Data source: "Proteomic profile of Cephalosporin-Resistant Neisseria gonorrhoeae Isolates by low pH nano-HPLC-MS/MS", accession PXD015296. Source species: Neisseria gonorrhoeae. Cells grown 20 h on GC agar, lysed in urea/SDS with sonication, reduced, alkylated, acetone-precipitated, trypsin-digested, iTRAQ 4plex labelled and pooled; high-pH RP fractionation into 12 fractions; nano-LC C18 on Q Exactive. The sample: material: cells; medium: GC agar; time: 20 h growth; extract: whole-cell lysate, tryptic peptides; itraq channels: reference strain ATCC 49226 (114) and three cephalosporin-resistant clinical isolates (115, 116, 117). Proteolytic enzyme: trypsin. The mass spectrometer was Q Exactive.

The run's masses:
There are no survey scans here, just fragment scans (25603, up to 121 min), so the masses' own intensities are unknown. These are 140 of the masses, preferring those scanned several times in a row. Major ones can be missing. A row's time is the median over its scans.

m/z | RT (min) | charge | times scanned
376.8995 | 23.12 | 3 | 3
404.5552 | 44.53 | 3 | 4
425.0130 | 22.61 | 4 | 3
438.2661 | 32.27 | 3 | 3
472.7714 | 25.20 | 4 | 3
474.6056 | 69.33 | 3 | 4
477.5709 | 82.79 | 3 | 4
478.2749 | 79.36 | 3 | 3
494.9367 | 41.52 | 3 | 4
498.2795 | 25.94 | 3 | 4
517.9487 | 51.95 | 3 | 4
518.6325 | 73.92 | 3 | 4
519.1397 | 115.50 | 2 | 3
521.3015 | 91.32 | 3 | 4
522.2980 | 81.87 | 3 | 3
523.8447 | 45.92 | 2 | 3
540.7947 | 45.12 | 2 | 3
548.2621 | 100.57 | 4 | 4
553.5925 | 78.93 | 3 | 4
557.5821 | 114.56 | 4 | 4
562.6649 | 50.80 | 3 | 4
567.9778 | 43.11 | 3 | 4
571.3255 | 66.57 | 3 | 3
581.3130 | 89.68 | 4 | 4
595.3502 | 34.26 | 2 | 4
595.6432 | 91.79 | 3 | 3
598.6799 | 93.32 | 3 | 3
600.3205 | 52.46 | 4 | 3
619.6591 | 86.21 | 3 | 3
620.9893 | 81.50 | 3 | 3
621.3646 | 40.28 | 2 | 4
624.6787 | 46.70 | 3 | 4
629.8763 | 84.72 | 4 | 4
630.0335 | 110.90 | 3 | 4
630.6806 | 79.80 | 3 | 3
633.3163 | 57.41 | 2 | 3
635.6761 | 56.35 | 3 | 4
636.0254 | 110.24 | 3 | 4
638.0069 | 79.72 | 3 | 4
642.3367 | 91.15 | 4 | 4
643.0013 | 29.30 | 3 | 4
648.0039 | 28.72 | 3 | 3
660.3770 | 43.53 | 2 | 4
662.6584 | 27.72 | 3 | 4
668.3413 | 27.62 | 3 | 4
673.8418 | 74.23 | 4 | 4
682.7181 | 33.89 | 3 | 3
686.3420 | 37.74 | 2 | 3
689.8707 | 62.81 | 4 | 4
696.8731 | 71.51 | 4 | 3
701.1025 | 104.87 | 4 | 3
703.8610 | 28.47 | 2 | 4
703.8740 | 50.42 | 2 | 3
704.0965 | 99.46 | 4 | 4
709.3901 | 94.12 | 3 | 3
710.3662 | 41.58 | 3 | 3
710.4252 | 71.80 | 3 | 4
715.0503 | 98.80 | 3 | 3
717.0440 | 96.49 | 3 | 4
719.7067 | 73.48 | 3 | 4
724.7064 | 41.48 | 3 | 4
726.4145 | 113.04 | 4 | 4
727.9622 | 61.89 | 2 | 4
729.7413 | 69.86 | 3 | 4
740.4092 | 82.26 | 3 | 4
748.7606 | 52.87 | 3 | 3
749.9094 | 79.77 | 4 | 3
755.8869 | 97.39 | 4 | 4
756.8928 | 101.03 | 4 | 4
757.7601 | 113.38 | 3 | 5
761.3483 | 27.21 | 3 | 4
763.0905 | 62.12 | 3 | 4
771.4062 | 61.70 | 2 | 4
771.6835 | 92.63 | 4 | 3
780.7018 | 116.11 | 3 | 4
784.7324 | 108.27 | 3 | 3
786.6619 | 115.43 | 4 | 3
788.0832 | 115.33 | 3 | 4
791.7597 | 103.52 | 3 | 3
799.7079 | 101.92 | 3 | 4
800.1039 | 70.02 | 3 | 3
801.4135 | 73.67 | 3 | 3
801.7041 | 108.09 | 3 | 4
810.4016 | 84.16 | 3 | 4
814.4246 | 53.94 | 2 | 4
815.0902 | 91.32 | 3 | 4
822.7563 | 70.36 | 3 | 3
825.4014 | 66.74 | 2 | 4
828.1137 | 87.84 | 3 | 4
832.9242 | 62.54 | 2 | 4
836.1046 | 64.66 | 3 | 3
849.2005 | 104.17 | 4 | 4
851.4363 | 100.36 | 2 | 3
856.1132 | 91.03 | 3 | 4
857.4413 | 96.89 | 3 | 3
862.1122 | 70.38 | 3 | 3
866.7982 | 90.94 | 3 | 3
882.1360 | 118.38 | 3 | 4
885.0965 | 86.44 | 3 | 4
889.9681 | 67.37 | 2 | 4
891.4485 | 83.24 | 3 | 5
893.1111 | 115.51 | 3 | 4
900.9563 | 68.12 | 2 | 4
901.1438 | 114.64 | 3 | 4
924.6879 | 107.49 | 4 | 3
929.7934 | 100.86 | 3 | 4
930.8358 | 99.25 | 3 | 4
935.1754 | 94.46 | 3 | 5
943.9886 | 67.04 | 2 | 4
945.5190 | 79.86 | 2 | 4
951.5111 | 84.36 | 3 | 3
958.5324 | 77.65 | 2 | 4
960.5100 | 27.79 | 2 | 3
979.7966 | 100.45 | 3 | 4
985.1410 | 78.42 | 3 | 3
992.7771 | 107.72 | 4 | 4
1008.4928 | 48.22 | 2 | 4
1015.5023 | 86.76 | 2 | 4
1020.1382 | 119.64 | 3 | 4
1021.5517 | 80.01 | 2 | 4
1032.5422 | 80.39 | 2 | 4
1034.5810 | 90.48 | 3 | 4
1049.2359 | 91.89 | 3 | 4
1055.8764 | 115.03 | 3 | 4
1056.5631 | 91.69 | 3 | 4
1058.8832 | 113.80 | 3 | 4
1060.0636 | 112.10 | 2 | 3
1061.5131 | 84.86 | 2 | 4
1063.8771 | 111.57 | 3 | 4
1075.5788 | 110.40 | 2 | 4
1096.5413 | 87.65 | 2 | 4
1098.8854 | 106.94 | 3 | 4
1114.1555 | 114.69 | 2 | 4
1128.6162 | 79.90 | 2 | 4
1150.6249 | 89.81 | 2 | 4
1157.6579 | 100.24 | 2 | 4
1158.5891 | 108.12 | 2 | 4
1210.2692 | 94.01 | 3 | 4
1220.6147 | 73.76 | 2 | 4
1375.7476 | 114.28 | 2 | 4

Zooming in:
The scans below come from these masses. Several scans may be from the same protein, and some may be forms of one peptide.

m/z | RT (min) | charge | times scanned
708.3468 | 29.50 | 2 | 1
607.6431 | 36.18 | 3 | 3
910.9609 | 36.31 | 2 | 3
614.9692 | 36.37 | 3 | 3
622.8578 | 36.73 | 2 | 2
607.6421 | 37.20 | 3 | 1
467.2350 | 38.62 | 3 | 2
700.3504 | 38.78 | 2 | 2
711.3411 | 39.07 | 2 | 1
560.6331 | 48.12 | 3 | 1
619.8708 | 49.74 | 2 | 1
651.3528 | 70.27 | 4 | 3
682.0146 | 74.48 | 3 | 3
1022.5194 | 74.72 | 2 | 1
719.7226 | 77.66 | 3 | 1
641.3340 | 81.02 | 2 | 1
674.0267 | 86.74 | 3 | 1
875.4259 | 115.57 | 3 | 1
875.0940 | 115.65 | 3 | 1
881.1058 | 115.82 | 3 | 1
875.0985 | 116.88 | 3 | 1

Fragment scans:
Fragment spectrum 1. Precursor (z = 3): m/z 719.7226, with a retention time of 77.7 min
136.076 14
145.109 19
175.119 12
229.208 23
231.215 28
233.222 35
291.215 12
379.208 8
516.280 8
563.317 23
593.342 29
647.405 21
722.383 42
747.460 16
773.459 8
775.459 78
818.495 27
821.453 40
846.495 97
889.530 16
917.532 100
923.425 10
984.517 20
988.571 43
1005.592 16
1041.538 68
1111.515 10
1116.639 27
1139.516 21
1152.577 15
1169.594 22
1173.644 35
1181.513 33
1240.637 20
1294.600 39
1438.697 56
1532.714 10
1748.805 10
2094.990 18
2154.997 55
Fragment annotation: y1 = 175.119; y3 = 379.208; y5 = 593.342; y6 = 722.383; y7 = 821.453; y8 = 984.517; y9 = 1041.538; y10 = 1169.594; y11 = 1240.637; b3 = 647.405; b4 = 775.459; b5 = 846.495; b6 = 917.532; b7 = 988.571; b8 = 1116.639; b9 = 1173.644; y10-NH3 = 1152.577; a4 = 747.460; a5 = 818.495; imm. Y = 136.076; intact tag = 145.109
Candidate sequences:
1. (itraq4)-TK(itraq4)EQAAAQGYVETLFGR - 0.99
Protein: DNA polymerase I (polA, A0AB74E8S3)

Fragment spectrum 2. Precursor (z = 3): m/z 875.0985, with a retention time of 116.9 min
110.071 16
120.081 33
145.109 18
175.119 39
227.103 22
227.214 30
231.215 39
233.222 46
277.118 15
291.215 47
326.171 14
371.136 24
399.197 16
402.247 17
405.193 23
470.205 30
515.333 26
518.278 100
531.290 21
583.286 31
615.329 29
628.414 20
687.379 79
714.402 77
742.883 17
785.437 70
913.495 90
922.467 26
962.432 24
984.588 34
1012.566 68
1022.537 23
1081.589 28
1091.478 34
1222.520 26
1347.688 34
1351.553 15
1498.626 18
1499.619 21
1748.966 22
Fragment annotation: y1 = 175.119; y4 = 531.290; y6 = 687.379; y8 = 962.432; y9 = 1091.478; y10 = 1222.520; y11 = 1351.553; y12 = 1498.626; b2 = 405.193; b3 = 518.278; b4 = 615.329; b5 = 714.402; b6 = 785.437; b7 = 913.495; b8 = 1012.566; int. FE = 277.118; imm. F = 120.081; intact tag = 145.109; y12 M+1 = 1499.619
Candidate sequences:
1. (itraq4)-MELPVAQVLFEMEC(cam)N(deam)GVQIDR - 0.99
Protein: DNA polymerase I (polA, A0AB74E8S3)

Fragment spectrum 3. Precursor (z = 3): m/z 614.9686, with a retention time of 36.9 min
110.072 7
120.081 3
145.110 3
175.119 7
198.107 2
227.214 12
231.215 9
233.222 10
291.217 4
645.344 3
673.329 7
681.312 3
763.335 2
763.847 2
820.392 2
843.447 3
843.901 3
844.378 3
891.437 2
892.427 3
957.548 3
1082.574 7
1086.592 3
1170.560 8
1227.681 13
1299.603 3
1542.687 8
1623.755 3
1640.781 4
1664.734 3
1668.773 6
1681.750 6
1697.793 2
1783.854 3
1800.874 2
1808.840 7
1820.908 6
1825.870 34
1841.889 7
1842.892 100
Fragment annotation: no ion series assigned
Candidate sequences: unidentified

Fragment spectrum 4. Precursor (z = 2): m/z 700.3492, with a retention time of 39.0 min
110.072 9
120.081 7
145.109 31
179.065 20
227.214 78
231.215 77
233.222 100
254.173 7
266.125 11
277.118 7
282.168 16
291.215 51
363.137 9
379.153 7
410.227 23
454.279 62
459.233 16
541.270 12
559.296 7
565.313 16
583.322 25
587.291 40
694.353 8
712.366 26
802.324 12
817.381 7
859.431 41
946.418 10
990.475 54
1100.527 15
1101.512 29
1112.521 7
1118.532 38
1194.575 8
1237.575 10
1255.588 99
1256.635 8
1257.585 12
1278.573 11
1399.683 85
Fragment annotation: y1 = 291.215; y2 = 454.279; y3 = 583.322; y4 = 712.366; y5 = 859.431; y6 = 990.475; y7 = 1118.532; b1 = 282.168; b2 = 410.227; b3 = 541.270; b5 = 817.381; b6 = 946.418; y3-H2O = 565.313; y4-H2O = 694.353; y7-H2O = 1100.527; y7-NH3 = 1101.512; a1 = 254.173; int. FE = 277.118; imm. H = 110.072; imm. F = 120.081; intact tag = 145.109
Candidate sequences:
1. (itraq4)-HQMFEEYK(itraq4) - 0.99
Protein: DNA polymerase I (polA, A0AB74E8S3)

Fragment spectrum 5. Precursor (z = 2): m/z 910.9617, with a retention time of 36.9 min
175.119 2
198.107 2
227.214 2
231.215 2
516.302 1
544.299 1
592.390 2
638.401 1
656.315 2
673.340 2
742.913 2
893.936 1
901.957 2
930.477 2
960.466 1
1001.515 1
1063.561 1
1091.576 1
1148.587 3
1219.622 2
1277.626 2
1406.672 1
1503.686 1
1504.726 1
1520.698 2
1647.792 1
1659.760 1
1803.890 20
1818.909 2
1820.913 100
Fragment annotation: y1 = 175.119; y8 = 930.477; y9 = 1001.515; y10 = 1148.587; y11 = 1277.626; y12 = 1406.672; y13 = 1520.698; b3 = 544.299; b4 = 673.340; b8 = 1091.576; b9 = 1219.622; y13-NH3 = 1503.686; b4-NH3 = 656.315; b7-H2O = 960.466; a3 = 516.302; a8 = 1063.561; parent-H2O++ = 901.957; parent = 1820.913
Candidate sequences:
1. (itraq4)-RNEEFASLQQNANR - 0.99
Protein: Outer membrane protein OmpH (ESCNG_100053, A0AB74EN67)

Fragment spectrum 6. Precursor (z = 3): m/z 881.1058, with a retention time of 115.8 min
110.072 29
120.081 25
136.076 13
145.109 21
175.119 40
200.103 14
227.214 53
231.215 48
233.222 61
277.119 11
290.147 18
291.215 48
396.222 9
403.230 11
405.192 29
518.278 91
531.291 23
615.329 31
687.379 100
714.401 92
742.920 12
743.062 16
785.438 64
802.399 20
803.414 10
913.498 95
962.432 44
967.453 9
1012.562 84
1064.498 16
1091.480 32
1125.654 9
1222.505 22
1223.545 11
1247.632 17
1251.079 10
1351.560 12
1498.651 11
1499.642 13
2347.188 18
Fragment annotation: y1 = 175.119; y2 = 290.147; y3 = 403.230; y4 = 531.291; y6 = 687.379; y7 = 802.399; y8 = 962.432; y9 = 1091.480; b2 = 405.192; b3 = 518.278; b4 = 615.329; b5 = 714.401; b6 = 785.438; b7 = 913.498; b8 = 1012.562; b9 = 1125.654; int. AQ = 200.103; int. FE = 277.119; int. PVAQ = 396.222; imm. F = 120.081; intact tag = 145.109
Candidate sequences:
1. (itraq4)-MELPVAQVLFEM(ox)EC(cam)N(deam)GVQIDR at M+2 - 0.90
Protein: DNA polymerase I (polA, A0AB74E8S3)

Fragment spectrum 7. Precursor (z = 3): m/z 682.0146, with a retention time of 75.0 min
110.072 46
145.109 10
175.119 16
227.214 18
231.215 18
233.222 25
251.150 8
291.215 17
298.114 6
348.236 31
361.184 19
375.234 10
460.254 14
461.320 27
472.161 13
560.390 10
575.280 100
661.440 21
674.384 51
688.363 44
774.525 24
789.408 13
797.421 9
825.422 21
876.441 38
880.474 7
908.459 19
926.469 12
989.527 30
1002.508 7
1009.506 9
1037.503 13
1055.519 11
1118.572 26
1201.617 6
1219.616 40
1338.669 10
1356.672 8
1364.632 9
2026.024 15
Fragment annotation: y1 = 175.119; y3 = 375.234; y6 = 674.384; y7 = 789.408; y8 = 876.441; y9 = 989.527; y10 = 1118.572; y11 = 1219.616; y12 = 1356.672; b2 = 361.184; b3 = 460.254; b4 = 575.280; b5 = 688.363; b6 = 825.422; b7 = 926.469; b8 = 1055.519; y12-H2O = 1338.669; b7-H2O = 908.459; b8-H2O = 1037.503; int. LH = 251.150; imm. H = 110.072; intact tag = 145.109
Candidate sequences:
1. (itraq4)-TDVDLHTELSDGIESLR - 0.99
Protein: DNA polymerase I (polA, A0AB74E8S3)

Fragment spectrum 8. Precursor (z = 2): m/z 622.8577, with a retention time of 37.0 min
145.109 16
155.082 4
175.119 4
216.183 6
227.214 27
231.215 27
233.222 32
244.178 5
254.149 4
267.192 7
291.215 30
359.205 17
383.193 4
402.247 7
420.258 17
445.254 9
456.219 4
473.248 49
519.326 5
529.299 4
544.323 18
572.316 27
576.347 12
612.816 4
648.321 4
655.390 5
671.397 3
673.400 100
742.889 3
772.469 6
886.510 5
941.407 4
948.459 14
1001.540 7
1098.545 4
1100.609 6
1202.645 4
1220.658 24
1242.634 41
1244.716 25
Fragment annotation: y1 = 291.215; y2 = 420.258; y3 = 519.326; y4 = 576.347; y5 = 673.400; y6 = 772.469; y7 = 886.510; y8 = 1001.540; b1 = 244.178; b2 = 359.205; b3 = 473.248; b4 = 572.316; y2-H2O = 402.247; y5-H2O = 655.390; b3-NH3 = 456.219; a1 = 216.183; a3 = 445.254; a4 = 544.323; parent = 1244.716; int. PG = 155.082; int. VPG = 254.149; int. PGVE = 383.193; intact tag = 145.109
Candidate sequences:
1. (itraq4)-VDNVPGVEK(itraq4) - 0.99
Protein: DNA polymerase I (polA, A0AB74E8S3)

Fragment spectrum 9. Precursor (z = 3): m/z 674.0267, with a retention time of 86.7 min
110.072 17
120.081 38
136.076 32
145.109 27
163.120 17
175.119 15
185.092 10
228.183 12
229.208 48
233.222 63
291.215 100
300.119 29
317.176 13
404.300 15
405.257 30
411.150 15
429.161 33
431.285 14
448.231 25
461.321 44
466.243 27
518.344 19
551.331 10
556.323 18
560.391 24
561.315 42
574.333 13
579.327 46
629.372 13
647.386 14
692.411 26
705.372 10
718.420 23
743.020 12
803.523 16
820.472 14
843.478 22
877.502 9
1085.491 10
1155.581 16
Fragment annotation: no ion series assigned
Candidate sequences: no confident match

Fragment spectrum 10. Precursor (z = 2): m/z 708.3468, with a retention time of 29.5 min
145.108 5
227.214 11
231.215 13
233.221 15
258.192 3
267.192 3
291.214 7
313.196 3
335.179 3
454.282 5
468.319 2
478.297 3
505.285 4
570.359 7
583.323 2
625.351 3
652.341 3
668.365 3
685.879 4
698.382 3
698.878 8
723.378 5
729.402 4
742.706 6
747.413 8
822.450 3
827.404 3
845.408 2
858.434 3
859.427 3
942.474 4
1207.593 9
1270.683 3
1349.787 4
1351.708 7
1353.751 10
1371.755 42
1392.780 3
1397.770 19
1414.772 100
Against scan 4, the neutral mass is about 16.00 Da heavier. Shared peaks include that scan's y1, y2, y3 and y5.
Fragment annotation: y1 = 291.214; y2 = 454.282; y3 = 583.323; y5 = 859.427; y6-CH4SO = 942.474; intact tag = 145.108
Candidate sequences:
1. (itraq4)-HQM(ox)FEEYK(itraq4) - 0.90
Protein: DNA polymerase I (polA, A0AB74E8S3)

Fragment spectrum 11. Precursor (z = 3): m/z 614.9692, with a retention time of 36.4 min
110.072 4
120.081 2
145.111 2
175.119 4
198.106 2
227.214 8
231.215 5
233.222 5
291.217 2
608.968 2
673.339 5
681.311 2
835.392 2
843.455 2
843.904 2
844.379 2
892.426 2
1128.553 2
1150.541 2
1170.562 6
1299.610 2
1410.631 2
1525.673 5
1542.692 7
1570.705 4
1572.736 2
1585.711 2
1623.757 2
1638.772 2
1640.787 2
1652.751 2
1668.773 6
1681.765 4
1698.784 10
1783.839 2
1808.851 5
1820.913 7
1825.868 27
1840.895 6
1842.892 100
Fragment annotation: no ion series assigned
Candidate sequences: unidentified

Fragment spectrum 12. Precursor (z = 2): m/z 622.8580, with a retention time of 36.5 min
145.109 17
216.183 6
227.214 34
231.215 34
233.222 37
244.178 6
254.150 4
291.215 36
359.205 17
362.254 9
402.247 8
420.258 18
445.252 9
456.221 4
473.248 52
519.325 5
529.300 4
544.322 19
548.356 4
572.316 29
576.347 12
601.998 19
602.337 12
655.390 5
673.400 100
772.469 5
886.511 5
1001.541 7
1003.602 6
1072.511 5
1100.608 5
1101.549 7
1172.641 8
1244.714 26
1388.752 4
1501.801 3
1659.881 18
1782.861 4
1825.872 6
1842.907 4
The same precursor as scan 8. The peaks in common include that scan's y1, y2, y3, y4, y5, y6, y7 and y8.
Fragment annotation: y1 = 291.215; y2 = 420.258; y3 = 519.325; y4 = 576.347; y5 = 673.400; y6 = 772.469; y7 = 886.511; y8 = 1001.541; b1 = 244.178; b2 = 359.205; b3 = 473.248; b4 = 572.316; y2-H2O = 402.247; y5-H2O = 655.390; b3-NH3 = 456.221; a1 = 216.183; a3 = 445.252; a4 = 544.322; parent = 1244.714; int. VPG = 254.150; intact tag = 145.109
Candidate sequences:
1. (itraq4)-VDNVPGVEK(itraq4) - 0.99
Protein: DNA polymerase I (polA, A0AB74E8S3)

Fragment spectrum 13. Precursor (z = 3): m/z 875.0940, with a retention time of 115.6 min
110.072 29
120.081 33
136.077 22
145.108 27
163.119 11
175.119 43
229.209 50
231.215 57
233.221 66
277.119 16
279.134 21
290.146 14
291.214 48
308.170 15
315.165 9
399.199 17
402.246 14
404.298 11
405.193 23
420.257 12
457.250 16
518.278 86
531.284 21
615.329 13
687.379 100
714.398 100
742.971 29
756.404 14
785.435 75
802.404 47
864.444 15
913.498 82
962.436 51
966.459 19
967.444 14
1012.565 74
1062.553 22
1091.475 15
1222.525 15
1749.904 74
The same precursor as scan 2. Shared peaks include scan 2's b7, b8, y1, y4, y6, y8, y9 and y10.
Fragment annotation: y1 = 175.119; y2 = 290.146; y4 = 531.284; y6 = 687.379; y7 = 802.404; y8 = 962.436; y9 = 1091.475; y10 = 1222.525; b2 = 405.193; b3 = 518.278; b4 = 615.329; b5 = 714.398; b6 = 785.435; b7 = 913.498; b8 = 1012.565; int. FE = 277.119; imm. F = 120.081; intact tag = 145.108
Candidate sequences:
1. (itraq4)-MELPVAQVLFEMEC(cam)N(deam)GVQIDR - 0.99
Protein: DNA polymerase I (polA, A0AB74E8S3)

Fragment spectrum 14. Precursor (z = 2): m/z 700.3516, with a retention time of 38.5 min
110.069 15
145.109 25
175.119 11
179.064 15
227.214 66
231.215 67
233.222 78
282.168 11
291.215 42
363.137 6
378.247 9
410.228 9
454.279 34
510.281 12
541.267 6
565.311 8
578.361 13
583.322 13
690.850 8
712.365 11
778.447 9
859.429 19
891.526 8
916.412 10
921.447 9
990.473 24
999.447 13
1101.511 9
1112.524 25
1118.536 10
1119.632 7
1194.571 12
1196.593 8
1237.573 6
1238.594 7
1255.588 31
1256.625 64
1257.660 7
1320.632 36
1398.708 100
Same precursor as scan 4. Shared peaks include scan 4's b3, y1, y2, y3, y4, y5, y6 and y7.
Fragment annotation: y1 = 291.215; y2 = 454.279; y3 = 583.322; y4 = 712.365; y5 = 859.429; y6 = 990.473; y7 = 1118.536; b1 = 282.168; b2 = 410.228; b3 = 541.267; y3-H2O = 565.311; y7-NH3 = 1101.511; imm. H = 110.069; intact tag = 145.109
Candidate sequences:
1. (itraq4)-HQMFEEYK(itraq4) - 0.99
Protein: DNA polymerase I (polA, A0AB74E8S3)
Probably co-isolated: (itraq4)-HLDLAESTVK(itraq4) (2+, m/z 700.90): b3 = 510.281; y4 = 578.361; y6 = 778.447; y7 = 891.526

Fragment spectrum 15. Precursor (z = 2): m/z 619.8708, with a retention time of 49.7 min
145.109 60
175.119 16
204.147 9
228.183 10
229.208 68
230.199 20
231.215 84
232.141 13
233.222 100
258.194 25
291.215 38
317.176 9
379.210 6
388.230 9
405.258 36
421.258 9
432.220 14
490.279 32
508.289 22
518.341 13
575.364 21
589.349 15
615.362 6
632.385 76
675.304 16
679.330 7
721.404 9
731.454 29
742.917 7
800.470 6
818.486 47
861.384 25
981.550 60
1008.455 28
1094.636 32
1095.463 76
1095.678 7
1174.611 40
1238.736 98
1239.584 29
Fragment annotation: y1 = 291.215; y2 = 405.258; y3 = 518.341; y4 = 575.364; y5 = 632.385; y6 = 731.454; y7 = 818.486; y8 = 981.550; b1 = 258.194; b2 = 421.258; b3 = 508.289; b6 = 721.404; y2-NH3 = 388.230; y5-NH3 = 615.362; y7-H2O = 800.470; b3-H2O = 490.279; b4-H2O = 589.349; a1 = 230.199; parent = 1238.736; intact tag = 145.109
Candidate sequences:
1. (itraq4)-LYSVGGLNK(itraq4) - 0.99
Protein: DUF3108 domain-containing protein (E8M63_08785, A0AAX2TRE4)

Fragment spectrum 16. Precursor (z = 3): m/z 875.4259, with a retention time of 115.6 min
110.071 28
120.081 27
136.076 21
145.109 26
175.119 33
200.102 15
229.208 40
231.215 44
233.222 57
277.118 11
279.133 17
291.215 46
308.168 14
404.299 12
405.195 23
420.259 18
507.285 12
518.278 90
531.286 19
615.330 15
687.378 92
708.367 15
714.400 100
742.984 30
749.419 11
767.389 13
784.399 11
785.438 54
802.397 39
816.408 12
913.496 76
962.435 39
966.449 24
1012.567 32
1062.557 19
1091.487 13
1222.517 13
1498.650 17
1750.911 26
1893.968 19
Fragment annotation: y1 = 175.119; y4 = 531.286; y6 = 687.378; y7 = 802.397; y8 = 962.435; y9 = 1091.487; y10 = 1222.517; y12 = 1498.650; b2 = 405.195; b3 = 518.278; b4 = 615.330; b5 = 714.400; b6 = 785.438; b7 = 913.496; b8 = 1012.567; y7-H2O = 784.399; int. AQ = 200.102; int. FE = 277.118; imm. F = 120.081; intact tag = 145.109
Candidate sequences:
1. (itraq4)-MELPVAQVLFEMEC(cam)N(deam)GVQIDR at M+1 - 0.90
Protein: DNA polymerase I (polA, A0AB74E8S3)

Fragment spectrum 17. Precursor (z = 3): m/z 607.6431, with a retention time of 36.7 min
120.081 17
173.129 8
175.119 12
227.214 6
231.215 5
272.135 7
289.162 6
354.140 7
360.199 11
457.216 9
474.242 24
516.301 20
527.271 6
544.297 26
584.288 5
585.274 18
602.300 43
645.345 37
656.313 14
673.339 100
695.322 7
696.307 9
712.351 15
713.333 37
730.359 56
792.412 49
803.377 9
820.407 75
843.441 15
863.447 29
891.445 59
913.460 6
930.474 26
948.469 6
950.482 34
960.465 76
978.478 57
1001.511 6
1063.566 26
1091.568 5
The same neutral mass as scan 5, in a different charge state and at about the same time. The peaks in common include scan 5's b3, b4, b8, y1, y8 and y9.
Fragment annotation: y1 = 175.119; y2 = 289.162; y3 = 360.199; y4 = 474.242; y5 = 602.300; y6 = 730.359; y7 = 843.441; y8 = 930.474; y9 = 1001.511; b3 = 544.297; b4 = 673.339; b5 = 820.407; b6 = 891.445; b7 = 978.478; b8 = 1091.568; y2-NH3 = 272.135; y4-NH3 = 457.216; y5-NH3 = 585.274; y6-NH3 = 713.333; y12-NH3++ = 695.322; b3-NH3 = 527.271; b4-NH3 = 656.313; b5-NH3 = 803.377; b7-H2O = 960.465; a3 = 516.301; a4 = 645.345; a5 = 792.412; a6 = 863.447; a7 = 950.482; a8 = 1063.566; imm. F = 120.081
Candidate sequences:
1. (itraq4)-RNEEFASLQQNANR - 0.99
Protein: Outer membrane protein OmpH (ESCNG_100053, A0AB74EN67)

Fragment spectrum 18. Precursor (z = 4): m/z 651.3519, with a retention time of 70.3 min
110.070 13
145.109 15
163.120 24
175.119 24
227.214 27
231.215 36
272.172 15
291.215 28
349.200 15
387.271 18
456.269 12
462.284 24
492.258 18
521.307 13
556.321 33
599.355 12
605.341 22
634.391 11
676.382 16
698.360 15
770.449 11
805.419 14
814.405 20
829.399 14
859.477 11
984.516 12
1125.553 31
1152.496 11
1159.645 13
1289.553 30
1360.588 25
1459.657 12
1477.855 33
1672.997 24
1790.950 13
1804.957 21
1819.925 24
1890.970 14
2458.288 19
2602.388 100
Fragment annotation: y1 = 175.119; y3 = 387.271; y5 = 599.355; y13 = 1477.855; y16 = 1804.957; b9 = 1125.553; b15 = 1819.925; b16 = 1890.970; b3-NH3 = 456.269; parent = 2602.388; intact tag = 145.109
Candidate sequences:
1. (itraq4)-ATRPPMPDDLRPQAEALPDLVR - 0.90
Protein: DNA polymerase I (polA, A0AB74E8S3)

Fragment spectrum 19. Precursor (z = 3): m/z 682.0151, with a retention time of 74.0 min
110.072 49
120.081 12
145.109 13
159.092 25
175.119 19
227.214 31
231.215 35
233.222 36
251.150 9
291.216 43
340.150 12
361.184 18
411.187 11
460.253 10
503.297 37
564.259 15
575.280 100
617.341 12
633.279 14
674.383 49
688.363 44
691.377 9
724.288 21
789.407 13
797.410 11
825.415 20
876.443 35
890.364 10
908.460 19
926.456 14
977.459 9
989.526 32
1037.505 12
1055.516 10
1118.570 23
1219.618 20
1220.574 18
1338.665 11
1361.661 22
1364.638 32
Same precursor as scan 7. Shared peaks include scan 7's b8, y1, y6, y7, y8, y9, y10 and y11.
Fragment annotation: y1 = 175.119; y6 = 674.383; y7 = 789.407; y8 = 876.443; y9 = 989.526; y10 = 1118.570; y11 = 1219.618; b2 = 361.184; b3 = 460.253; b4 = 575.280; b5 = 688.363; b6 = 825.415; b8 = 1055.516; y12-H2O = 1338.665; b7-H2O = 908.460; b8-H2O = 1037.505; int. LH = 251.150; imm. H = 110.072; intact tag = 145.109
Candidate sequences:
1. (itraq4)-TDVDLHTELSDGIESLR - 0.99
Protein: DNA polymerase I (polA, A0AB74E8S3)

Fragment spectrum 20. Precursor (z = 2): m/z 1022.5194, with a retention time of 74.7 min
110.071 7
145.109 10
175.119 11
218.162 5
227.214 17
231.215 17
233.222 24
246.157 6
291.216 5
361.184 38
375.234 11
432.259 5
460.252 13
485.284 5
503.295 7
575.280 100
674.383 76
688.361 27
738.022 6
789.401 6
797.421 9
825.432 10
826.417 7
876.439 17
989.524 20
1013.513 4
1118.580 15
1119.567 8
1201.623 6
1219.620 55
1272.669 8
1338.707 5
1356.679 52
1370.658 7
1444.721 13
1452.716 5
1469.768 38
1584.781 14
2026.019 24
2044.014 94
Same neutral mass as scan 19, at another charge. Shared peaks include scan 19's b6, y1, y6, y7, y8, y9, y10 and y11.
Fragment annotation: y1 = 175.119; y3 = 375.234; y6 = 674.383; y7 = 789.401; y8 = 876.439; y9 = 989.524; y10 = 1118.580; y11 = 1219.620; y12 = 1356.679; y13 = 1469.768; y14 = 1584.781; b1 = 246.157; b2 = 361.184; b3 = 460.252; b4 = 575.280; b5 = 688.361; b6 = 825.432; b11 = 1370.658; y11-H2O = 1201.623; y13-NH3 = 1452.716; a1 = 218.162; a3 = 432.259; parent-H2O++ = 1013.513; imm. H = 110.071; intact tag = 145.109
Candidate sequences:
1. (itraq4)-TDVDLHTELSDGIESLR - 0.99
Protein: DNA polymerase I (polA, A0AB74E8S3)

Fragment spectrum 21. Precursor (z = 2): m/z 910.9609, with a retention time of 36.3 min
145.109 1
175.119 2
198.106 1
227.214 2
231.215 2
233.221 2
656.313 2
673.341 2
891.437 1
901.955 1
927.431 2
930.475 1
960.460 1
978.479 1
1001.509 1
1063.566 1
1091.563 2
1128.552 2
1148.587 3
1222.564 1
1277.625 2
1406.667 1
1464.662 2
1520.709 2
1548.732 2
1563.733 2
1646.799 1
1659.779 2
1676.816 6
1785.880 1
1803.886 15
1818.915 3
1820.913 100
Same neutral mass as scan 17, at another charge and at about the same time. Shared peaks include scan 17's b4, b6, b7, b8, y1, y8 and y9.
Fragment annotation: y1 = 175.119; y8 = 930.475; y9 = 1001.509; y10 = 1148.587; y11 = 1277.625; y12 = 1406.667; y13 = 1520.709; b4 = 673.341; b6 = 891.437; b7 = 978.479; b8 = 1091.563; b13 = 1646.799; b4-NH3 = 656.313; b7-H2O = 960.460; a8 = 1063.566; parent-H2O++ = 901.955; parent = 1820.913; intact tag = 145.109
Candidate sequences:
1. (itraq4)-RNEEFASLQQNANR - 0.90
Protein: Outer membrane protein OmpH (ESCNG_100053, A0AB74EN67)

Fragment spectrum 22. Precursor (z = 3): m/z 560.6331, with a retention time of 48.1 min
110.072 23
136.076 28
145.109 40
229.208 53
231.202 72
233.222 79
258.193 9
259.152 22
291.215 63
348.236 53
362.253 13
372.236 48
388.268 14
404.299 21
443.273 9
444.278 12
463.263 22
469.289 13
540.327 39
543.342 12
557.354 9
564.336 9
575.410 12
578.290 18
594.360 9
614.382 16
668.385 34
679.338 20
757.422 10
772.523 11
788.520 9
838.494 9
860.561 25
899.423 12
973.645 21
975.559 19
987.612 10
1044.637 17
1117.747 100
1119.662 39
Fragment annotation: y1 = 291.215; y2 = 348.236; y3 = 463.263; y4 = 578.290; y5 = 679.338; y7 = 899.423; b1 = 259.152; b2 = 372.236; b3 = 469.289; b4 = 540.327; b5 = 668.385; b7 = 838.494; imm. Y = 136.076; intact tag = 145.109
Candidate sequences:
1. (itraq4)-NIPAQIGYTDDGK(itraq4) - 0.99
Protein: DUF3108 domain-containing protein (E8M63_08785, A0AAX2TRE4)

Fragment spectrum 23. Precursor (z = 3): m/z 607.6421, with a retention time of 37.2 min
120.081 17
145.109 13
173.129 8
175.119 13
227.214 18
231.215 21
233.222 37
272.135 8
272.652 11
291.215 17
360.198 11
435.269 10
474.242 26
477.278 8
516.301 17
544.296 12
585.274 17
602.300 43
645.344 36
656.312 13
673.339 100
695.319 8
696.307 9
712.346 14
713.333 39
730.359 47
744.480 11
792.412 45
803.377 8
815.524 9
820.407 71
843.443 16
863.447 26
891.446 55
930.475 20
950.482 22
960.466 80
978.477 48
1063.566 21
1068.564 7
The same neutral mass as scan 21, at another charge. Shared peaks include that scan's b4, b6, b7, y1 and y8.
Fragment annotation: y1 = 175.119; y3 = 360.198; y4 = 474.242; y5 = 602.300; y6 = 730.359; y7 = 843.443; y8 = 930.475; b3 = 544.296; b3++ = 272.652; b4 = 673.339; b5 = 820.407; b6 = 891.446; b7 = 978.477; y2-NH3 = 272.135; y5-NH3 = 585.274; y6-NH3 = 713.333; y12-NH3++ = 695.319; b4-NH3 = 656.312; b5-NH3 = 803.377; b7-H2O = 960.466; a3 = 516.301; a4 = 645.344; a5 = 792.412; a6 = 863.447; a7 = 950.482; imm. F = 120.081; intact tag = 145.109
Candidate sequences:
1. (itraq4)-RNEEFASLQQNANR - 0.99
Protein: Outer membrane protein OmpH (ESCNG_100053, A0AB74EN67)

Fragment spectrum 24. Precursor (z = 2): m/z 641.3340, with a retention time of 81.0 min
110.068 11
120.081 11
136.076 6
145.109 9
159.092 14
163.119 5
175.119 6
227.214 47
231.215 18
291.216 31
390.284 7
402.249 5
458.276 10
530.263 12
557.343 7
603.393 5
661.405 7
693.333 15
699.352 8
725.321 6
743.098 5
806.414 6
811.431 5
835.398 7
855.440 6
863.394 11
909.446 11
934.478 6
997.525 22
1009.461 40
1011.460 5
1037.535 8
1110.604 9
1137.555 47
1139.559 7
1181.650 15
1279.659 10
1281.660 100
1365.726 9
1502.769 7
Fragment annotation: no ion series assigned
Candidate sequences: none found

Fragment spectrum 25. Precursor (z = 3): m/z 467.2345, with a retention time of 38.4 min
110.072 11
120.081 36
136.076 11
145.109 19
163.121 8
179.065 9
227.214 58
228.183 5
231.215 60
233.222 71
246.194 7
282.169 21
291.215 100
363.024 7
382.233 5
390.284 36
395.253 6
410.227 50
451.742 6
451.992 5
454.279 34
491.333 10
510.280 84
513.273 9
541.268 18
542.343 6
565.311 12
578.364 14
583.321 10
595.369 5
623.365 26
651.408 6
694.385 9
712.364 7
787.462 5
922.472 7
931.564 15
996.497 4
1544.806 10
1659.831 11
Same neutral mass as scan 4, in a different charge state. The peaks in common include that scan's b1, b2, b3, y1, y2, y3 and y4.
Fragment annotation: y1 = 291.215; y2 = 454.279; y3 = 583.321; y4 = 712.364; b1 = 282.169; b2 = 410.227; b3 = 541.268; y3-H2O = 565.311; a2 = 382.233; a3 = 513.273; imm. H = 110.072; imm. F = 120.081; imm. Y = 136.076; intact tag = 145.109
Candidate sequences:
1. (itraq4)-HQMFEEYK(itraq4) - 0.99
Protein: DNA polymerase I (polA, A0AB74E8S3)
Probably co-isolated: (itraq4)-HLDLAESTVK(itraq4) (3+, m/z 467.60): y2 = 390.284; b2 = 395.253; y3 = 491.333; b3 = 510.280; y4 = 578.364; b4 = 623.365

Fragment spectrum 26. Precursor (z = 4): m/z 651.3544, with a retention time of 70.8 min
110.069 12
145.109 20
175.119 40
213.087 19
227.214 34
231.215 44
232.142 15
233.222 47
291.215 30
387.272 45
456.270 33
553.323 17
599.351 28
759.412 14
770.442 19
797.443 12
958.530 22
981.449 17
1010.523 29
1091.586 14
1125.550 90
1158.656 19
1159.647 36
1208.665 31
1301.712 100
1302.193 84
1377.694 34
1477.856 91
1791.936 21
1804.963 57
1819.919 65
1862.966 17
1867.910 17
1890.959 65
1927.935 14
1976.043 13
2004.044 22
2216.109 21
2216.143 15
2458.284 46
The same precursor as scan 18. Recurring here: that scan's b9, b15, b16, y1, y3, y5, y13 and y16.
Fragment annotation: y1 = 175.119; y3 = 387.272; y5 = 599.351; y11 = 1208.665; y13 = 1477.856; y16 = 1804.963; b8 = 1010.523; b9 = 1125.550; b15 = 1819.919; b16 = 1890.959; b17 = 2004.044; b19 = 2216.109; b3-NH3 = 456.270; b4-NH3 = 553.323; b11-NH3 = 1377.694; a15 = 1791.936; a16 = 1862.966; a17 = 1976.043; int. PD = 213.087; intact tag = 145.109
Candidate sequences:
1. (itraq4)-ATRPPMPDDLRPQAEALPDLVR - 0.90
Protein: DNA polymerase I (polA, A0AB74E8S3)

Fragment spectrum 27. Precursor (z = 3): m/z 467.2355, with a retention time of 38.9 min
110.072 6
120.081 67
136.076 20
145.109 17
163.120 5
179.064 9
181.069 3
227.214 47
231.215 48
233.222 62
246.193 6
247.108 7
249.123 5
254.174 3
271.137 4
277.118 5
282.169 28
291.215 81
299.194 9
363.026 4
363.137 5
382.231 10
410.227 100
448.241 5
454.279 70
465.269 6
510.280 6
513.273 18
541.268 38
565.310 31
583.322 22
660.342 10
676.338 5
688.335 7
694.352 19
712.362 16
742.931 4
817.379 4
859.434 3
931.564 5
Same neutral mass as scan 4, at another charge and at about the same time. Shared peaks include scan 4's b2, b3, b5, y1, y2, y3, y4 and y5.
Fragment annotation: y1 = 291.215; y2 = 454.279; y3 = 583.322; y4 = 712.362; y5 = 859.434; b1 = 282.169; b2 = 410.227; b3 = 541.268; b3++ = 271.137; b4 = 688.335; b5 = 817.379; y3-H2O = 565.310; y4-H2O = 694.352; a1 = 254.174; a2 = 382.231; a3 = 513.273; a4 = 660.342; int. FE-CO = 249.123; int. FE = 277.118; imm. H = 110.072; imm. F = 120.081; imm. Y = 136.076; intact tag = 145.109
Candidate sequences:
1. (itraq4)-HQMFEEYK(itraq4) - 0.99
Protein: DNA polymerase I (polA, A0AB74E8S3)

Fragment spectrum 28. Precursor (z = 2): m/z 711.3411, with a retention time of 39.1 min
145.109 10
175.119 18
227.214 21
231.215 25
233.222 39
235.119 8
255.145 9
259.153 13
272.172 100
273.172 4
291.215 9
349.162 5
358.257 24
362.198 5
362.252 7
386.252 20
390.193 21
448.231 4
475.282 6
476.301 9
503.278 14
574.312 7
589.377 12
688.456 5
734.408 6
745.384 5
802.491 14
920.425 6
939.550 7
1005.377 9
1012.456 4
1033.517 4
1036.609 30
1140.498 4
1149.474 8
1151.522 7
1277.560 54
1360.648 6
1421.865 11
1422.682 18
Fragment annotation: y1 = 291.215; y6 = 1012.456; y7 = 1140.498; intact tag = 145.109
Candidate sequences:
1. (itraq4)-HQMFEEYK(itraq4) with a sodium ion in place of a proton (+21.982 Da); the site is not settled - 0.40
Protein: DNA polymerase I (polA, A0AB74E8S3), if the peptide is right

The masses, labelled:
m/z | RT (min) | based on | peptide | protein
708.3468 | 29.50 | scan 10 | (itraq4)-HQM(ox)FEEYK(itraq4) | polA
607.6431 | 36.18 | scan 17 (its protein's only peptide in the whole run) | (itraq4)-RNEEFASLQQNANR | Outer membrane protein OmpH (A0AB74EN67) (rests on one peptide)
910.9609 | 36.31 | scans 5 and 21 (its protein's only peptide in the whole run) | (itraq4)-RNEEFASLQQNANR | Outer membrane protein OmpH (A0AB74EN67) (rests on one peptide)
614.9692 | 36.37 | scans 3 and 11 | no label | -
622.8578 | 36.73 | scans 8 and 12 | (itraq4)-VDNVPGVEK(itraq4) | polA
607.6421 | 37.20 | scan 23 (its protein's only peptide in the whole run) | (itraq4)-RNEEFASLQQNANR | Outer membrane protein OmpH (A0AB74EN67) (rests on one peptide)
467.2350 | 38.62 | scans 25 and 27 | (itraq4)-HQMFEEYK(itraq4) | polA
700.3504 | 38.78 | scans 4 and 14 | (itraq4)-HQMFEEYK(itraq4) | polA
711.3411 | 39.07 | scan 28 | (itraq4)-HQMFEEYK(itraq4) plus a sodium ion in place of a proton (+21.982 Da), site not determined (only a guess) | polA, if the peptide is right
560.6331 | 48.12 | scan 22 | (itraq4)-NIPAQIGYTDDGK(itraq4) | DUF3108 domain-containing protein (A0AAX2TRE4)
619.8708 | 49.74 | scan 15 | (itraq4)-LYSVGGLNK(itraq4) | DUF3108 domain-containing protein (A0AAX2TRE4)
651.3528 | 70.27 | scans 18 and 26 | (itraq4)-ATRPPMPDDLRPQAEALPDLVR | polA
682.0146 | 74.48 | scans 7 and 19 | (itraq4)-TDVDLHTELSDGIESLR | polA
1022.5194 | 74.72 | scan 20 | (itraq4)-TDVDLHTELSDGIESLR | polA
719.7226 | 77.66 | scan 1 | (itraq4)-TK(itraq4)EQAAAQGYVETLFGR | polA
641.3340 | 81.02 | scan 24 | no label | -
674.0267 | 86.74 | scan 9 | no label | -
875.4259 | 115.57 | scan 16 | (itraq4)-MELPVAQVLFEMEC(cam)N(deam)GVQIDR at M+1 | polA
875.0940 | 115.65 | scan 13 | (itraq4)-MELPVAQVLFEMEC(cam)N(deam)GVQIDR | polA
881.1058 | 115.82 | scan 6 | (itraq4)-MELPVAQVLFEM(ox)EC(cam)N(deam)GVQIDR at M+2 | polA
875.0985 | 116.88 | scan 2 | (itraq4)-MELPVAQVLFEMEC(cam)N(deam)GVQIDR | polA

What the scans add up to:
- Scans 1, 2, 4, 6, 7, 8, 10, 12, 13, 14, 16, 18, 19, 20, 25, 26 and 27: 6 peptides of DNA polymerase I (polA, A0AB74E8S3). These scans cover residues 70-99, 186-194, 246-262, 528-548 and 806-822 of its 930 residues. Scan 28 may belong here too.
- Scans 15 and 22: 2 peptides of DUF3108 domain-containing protein (E8M63_08785, A0AAX2TRE4). These scans cover residues 148-156 and 193-205 of its 223 residues.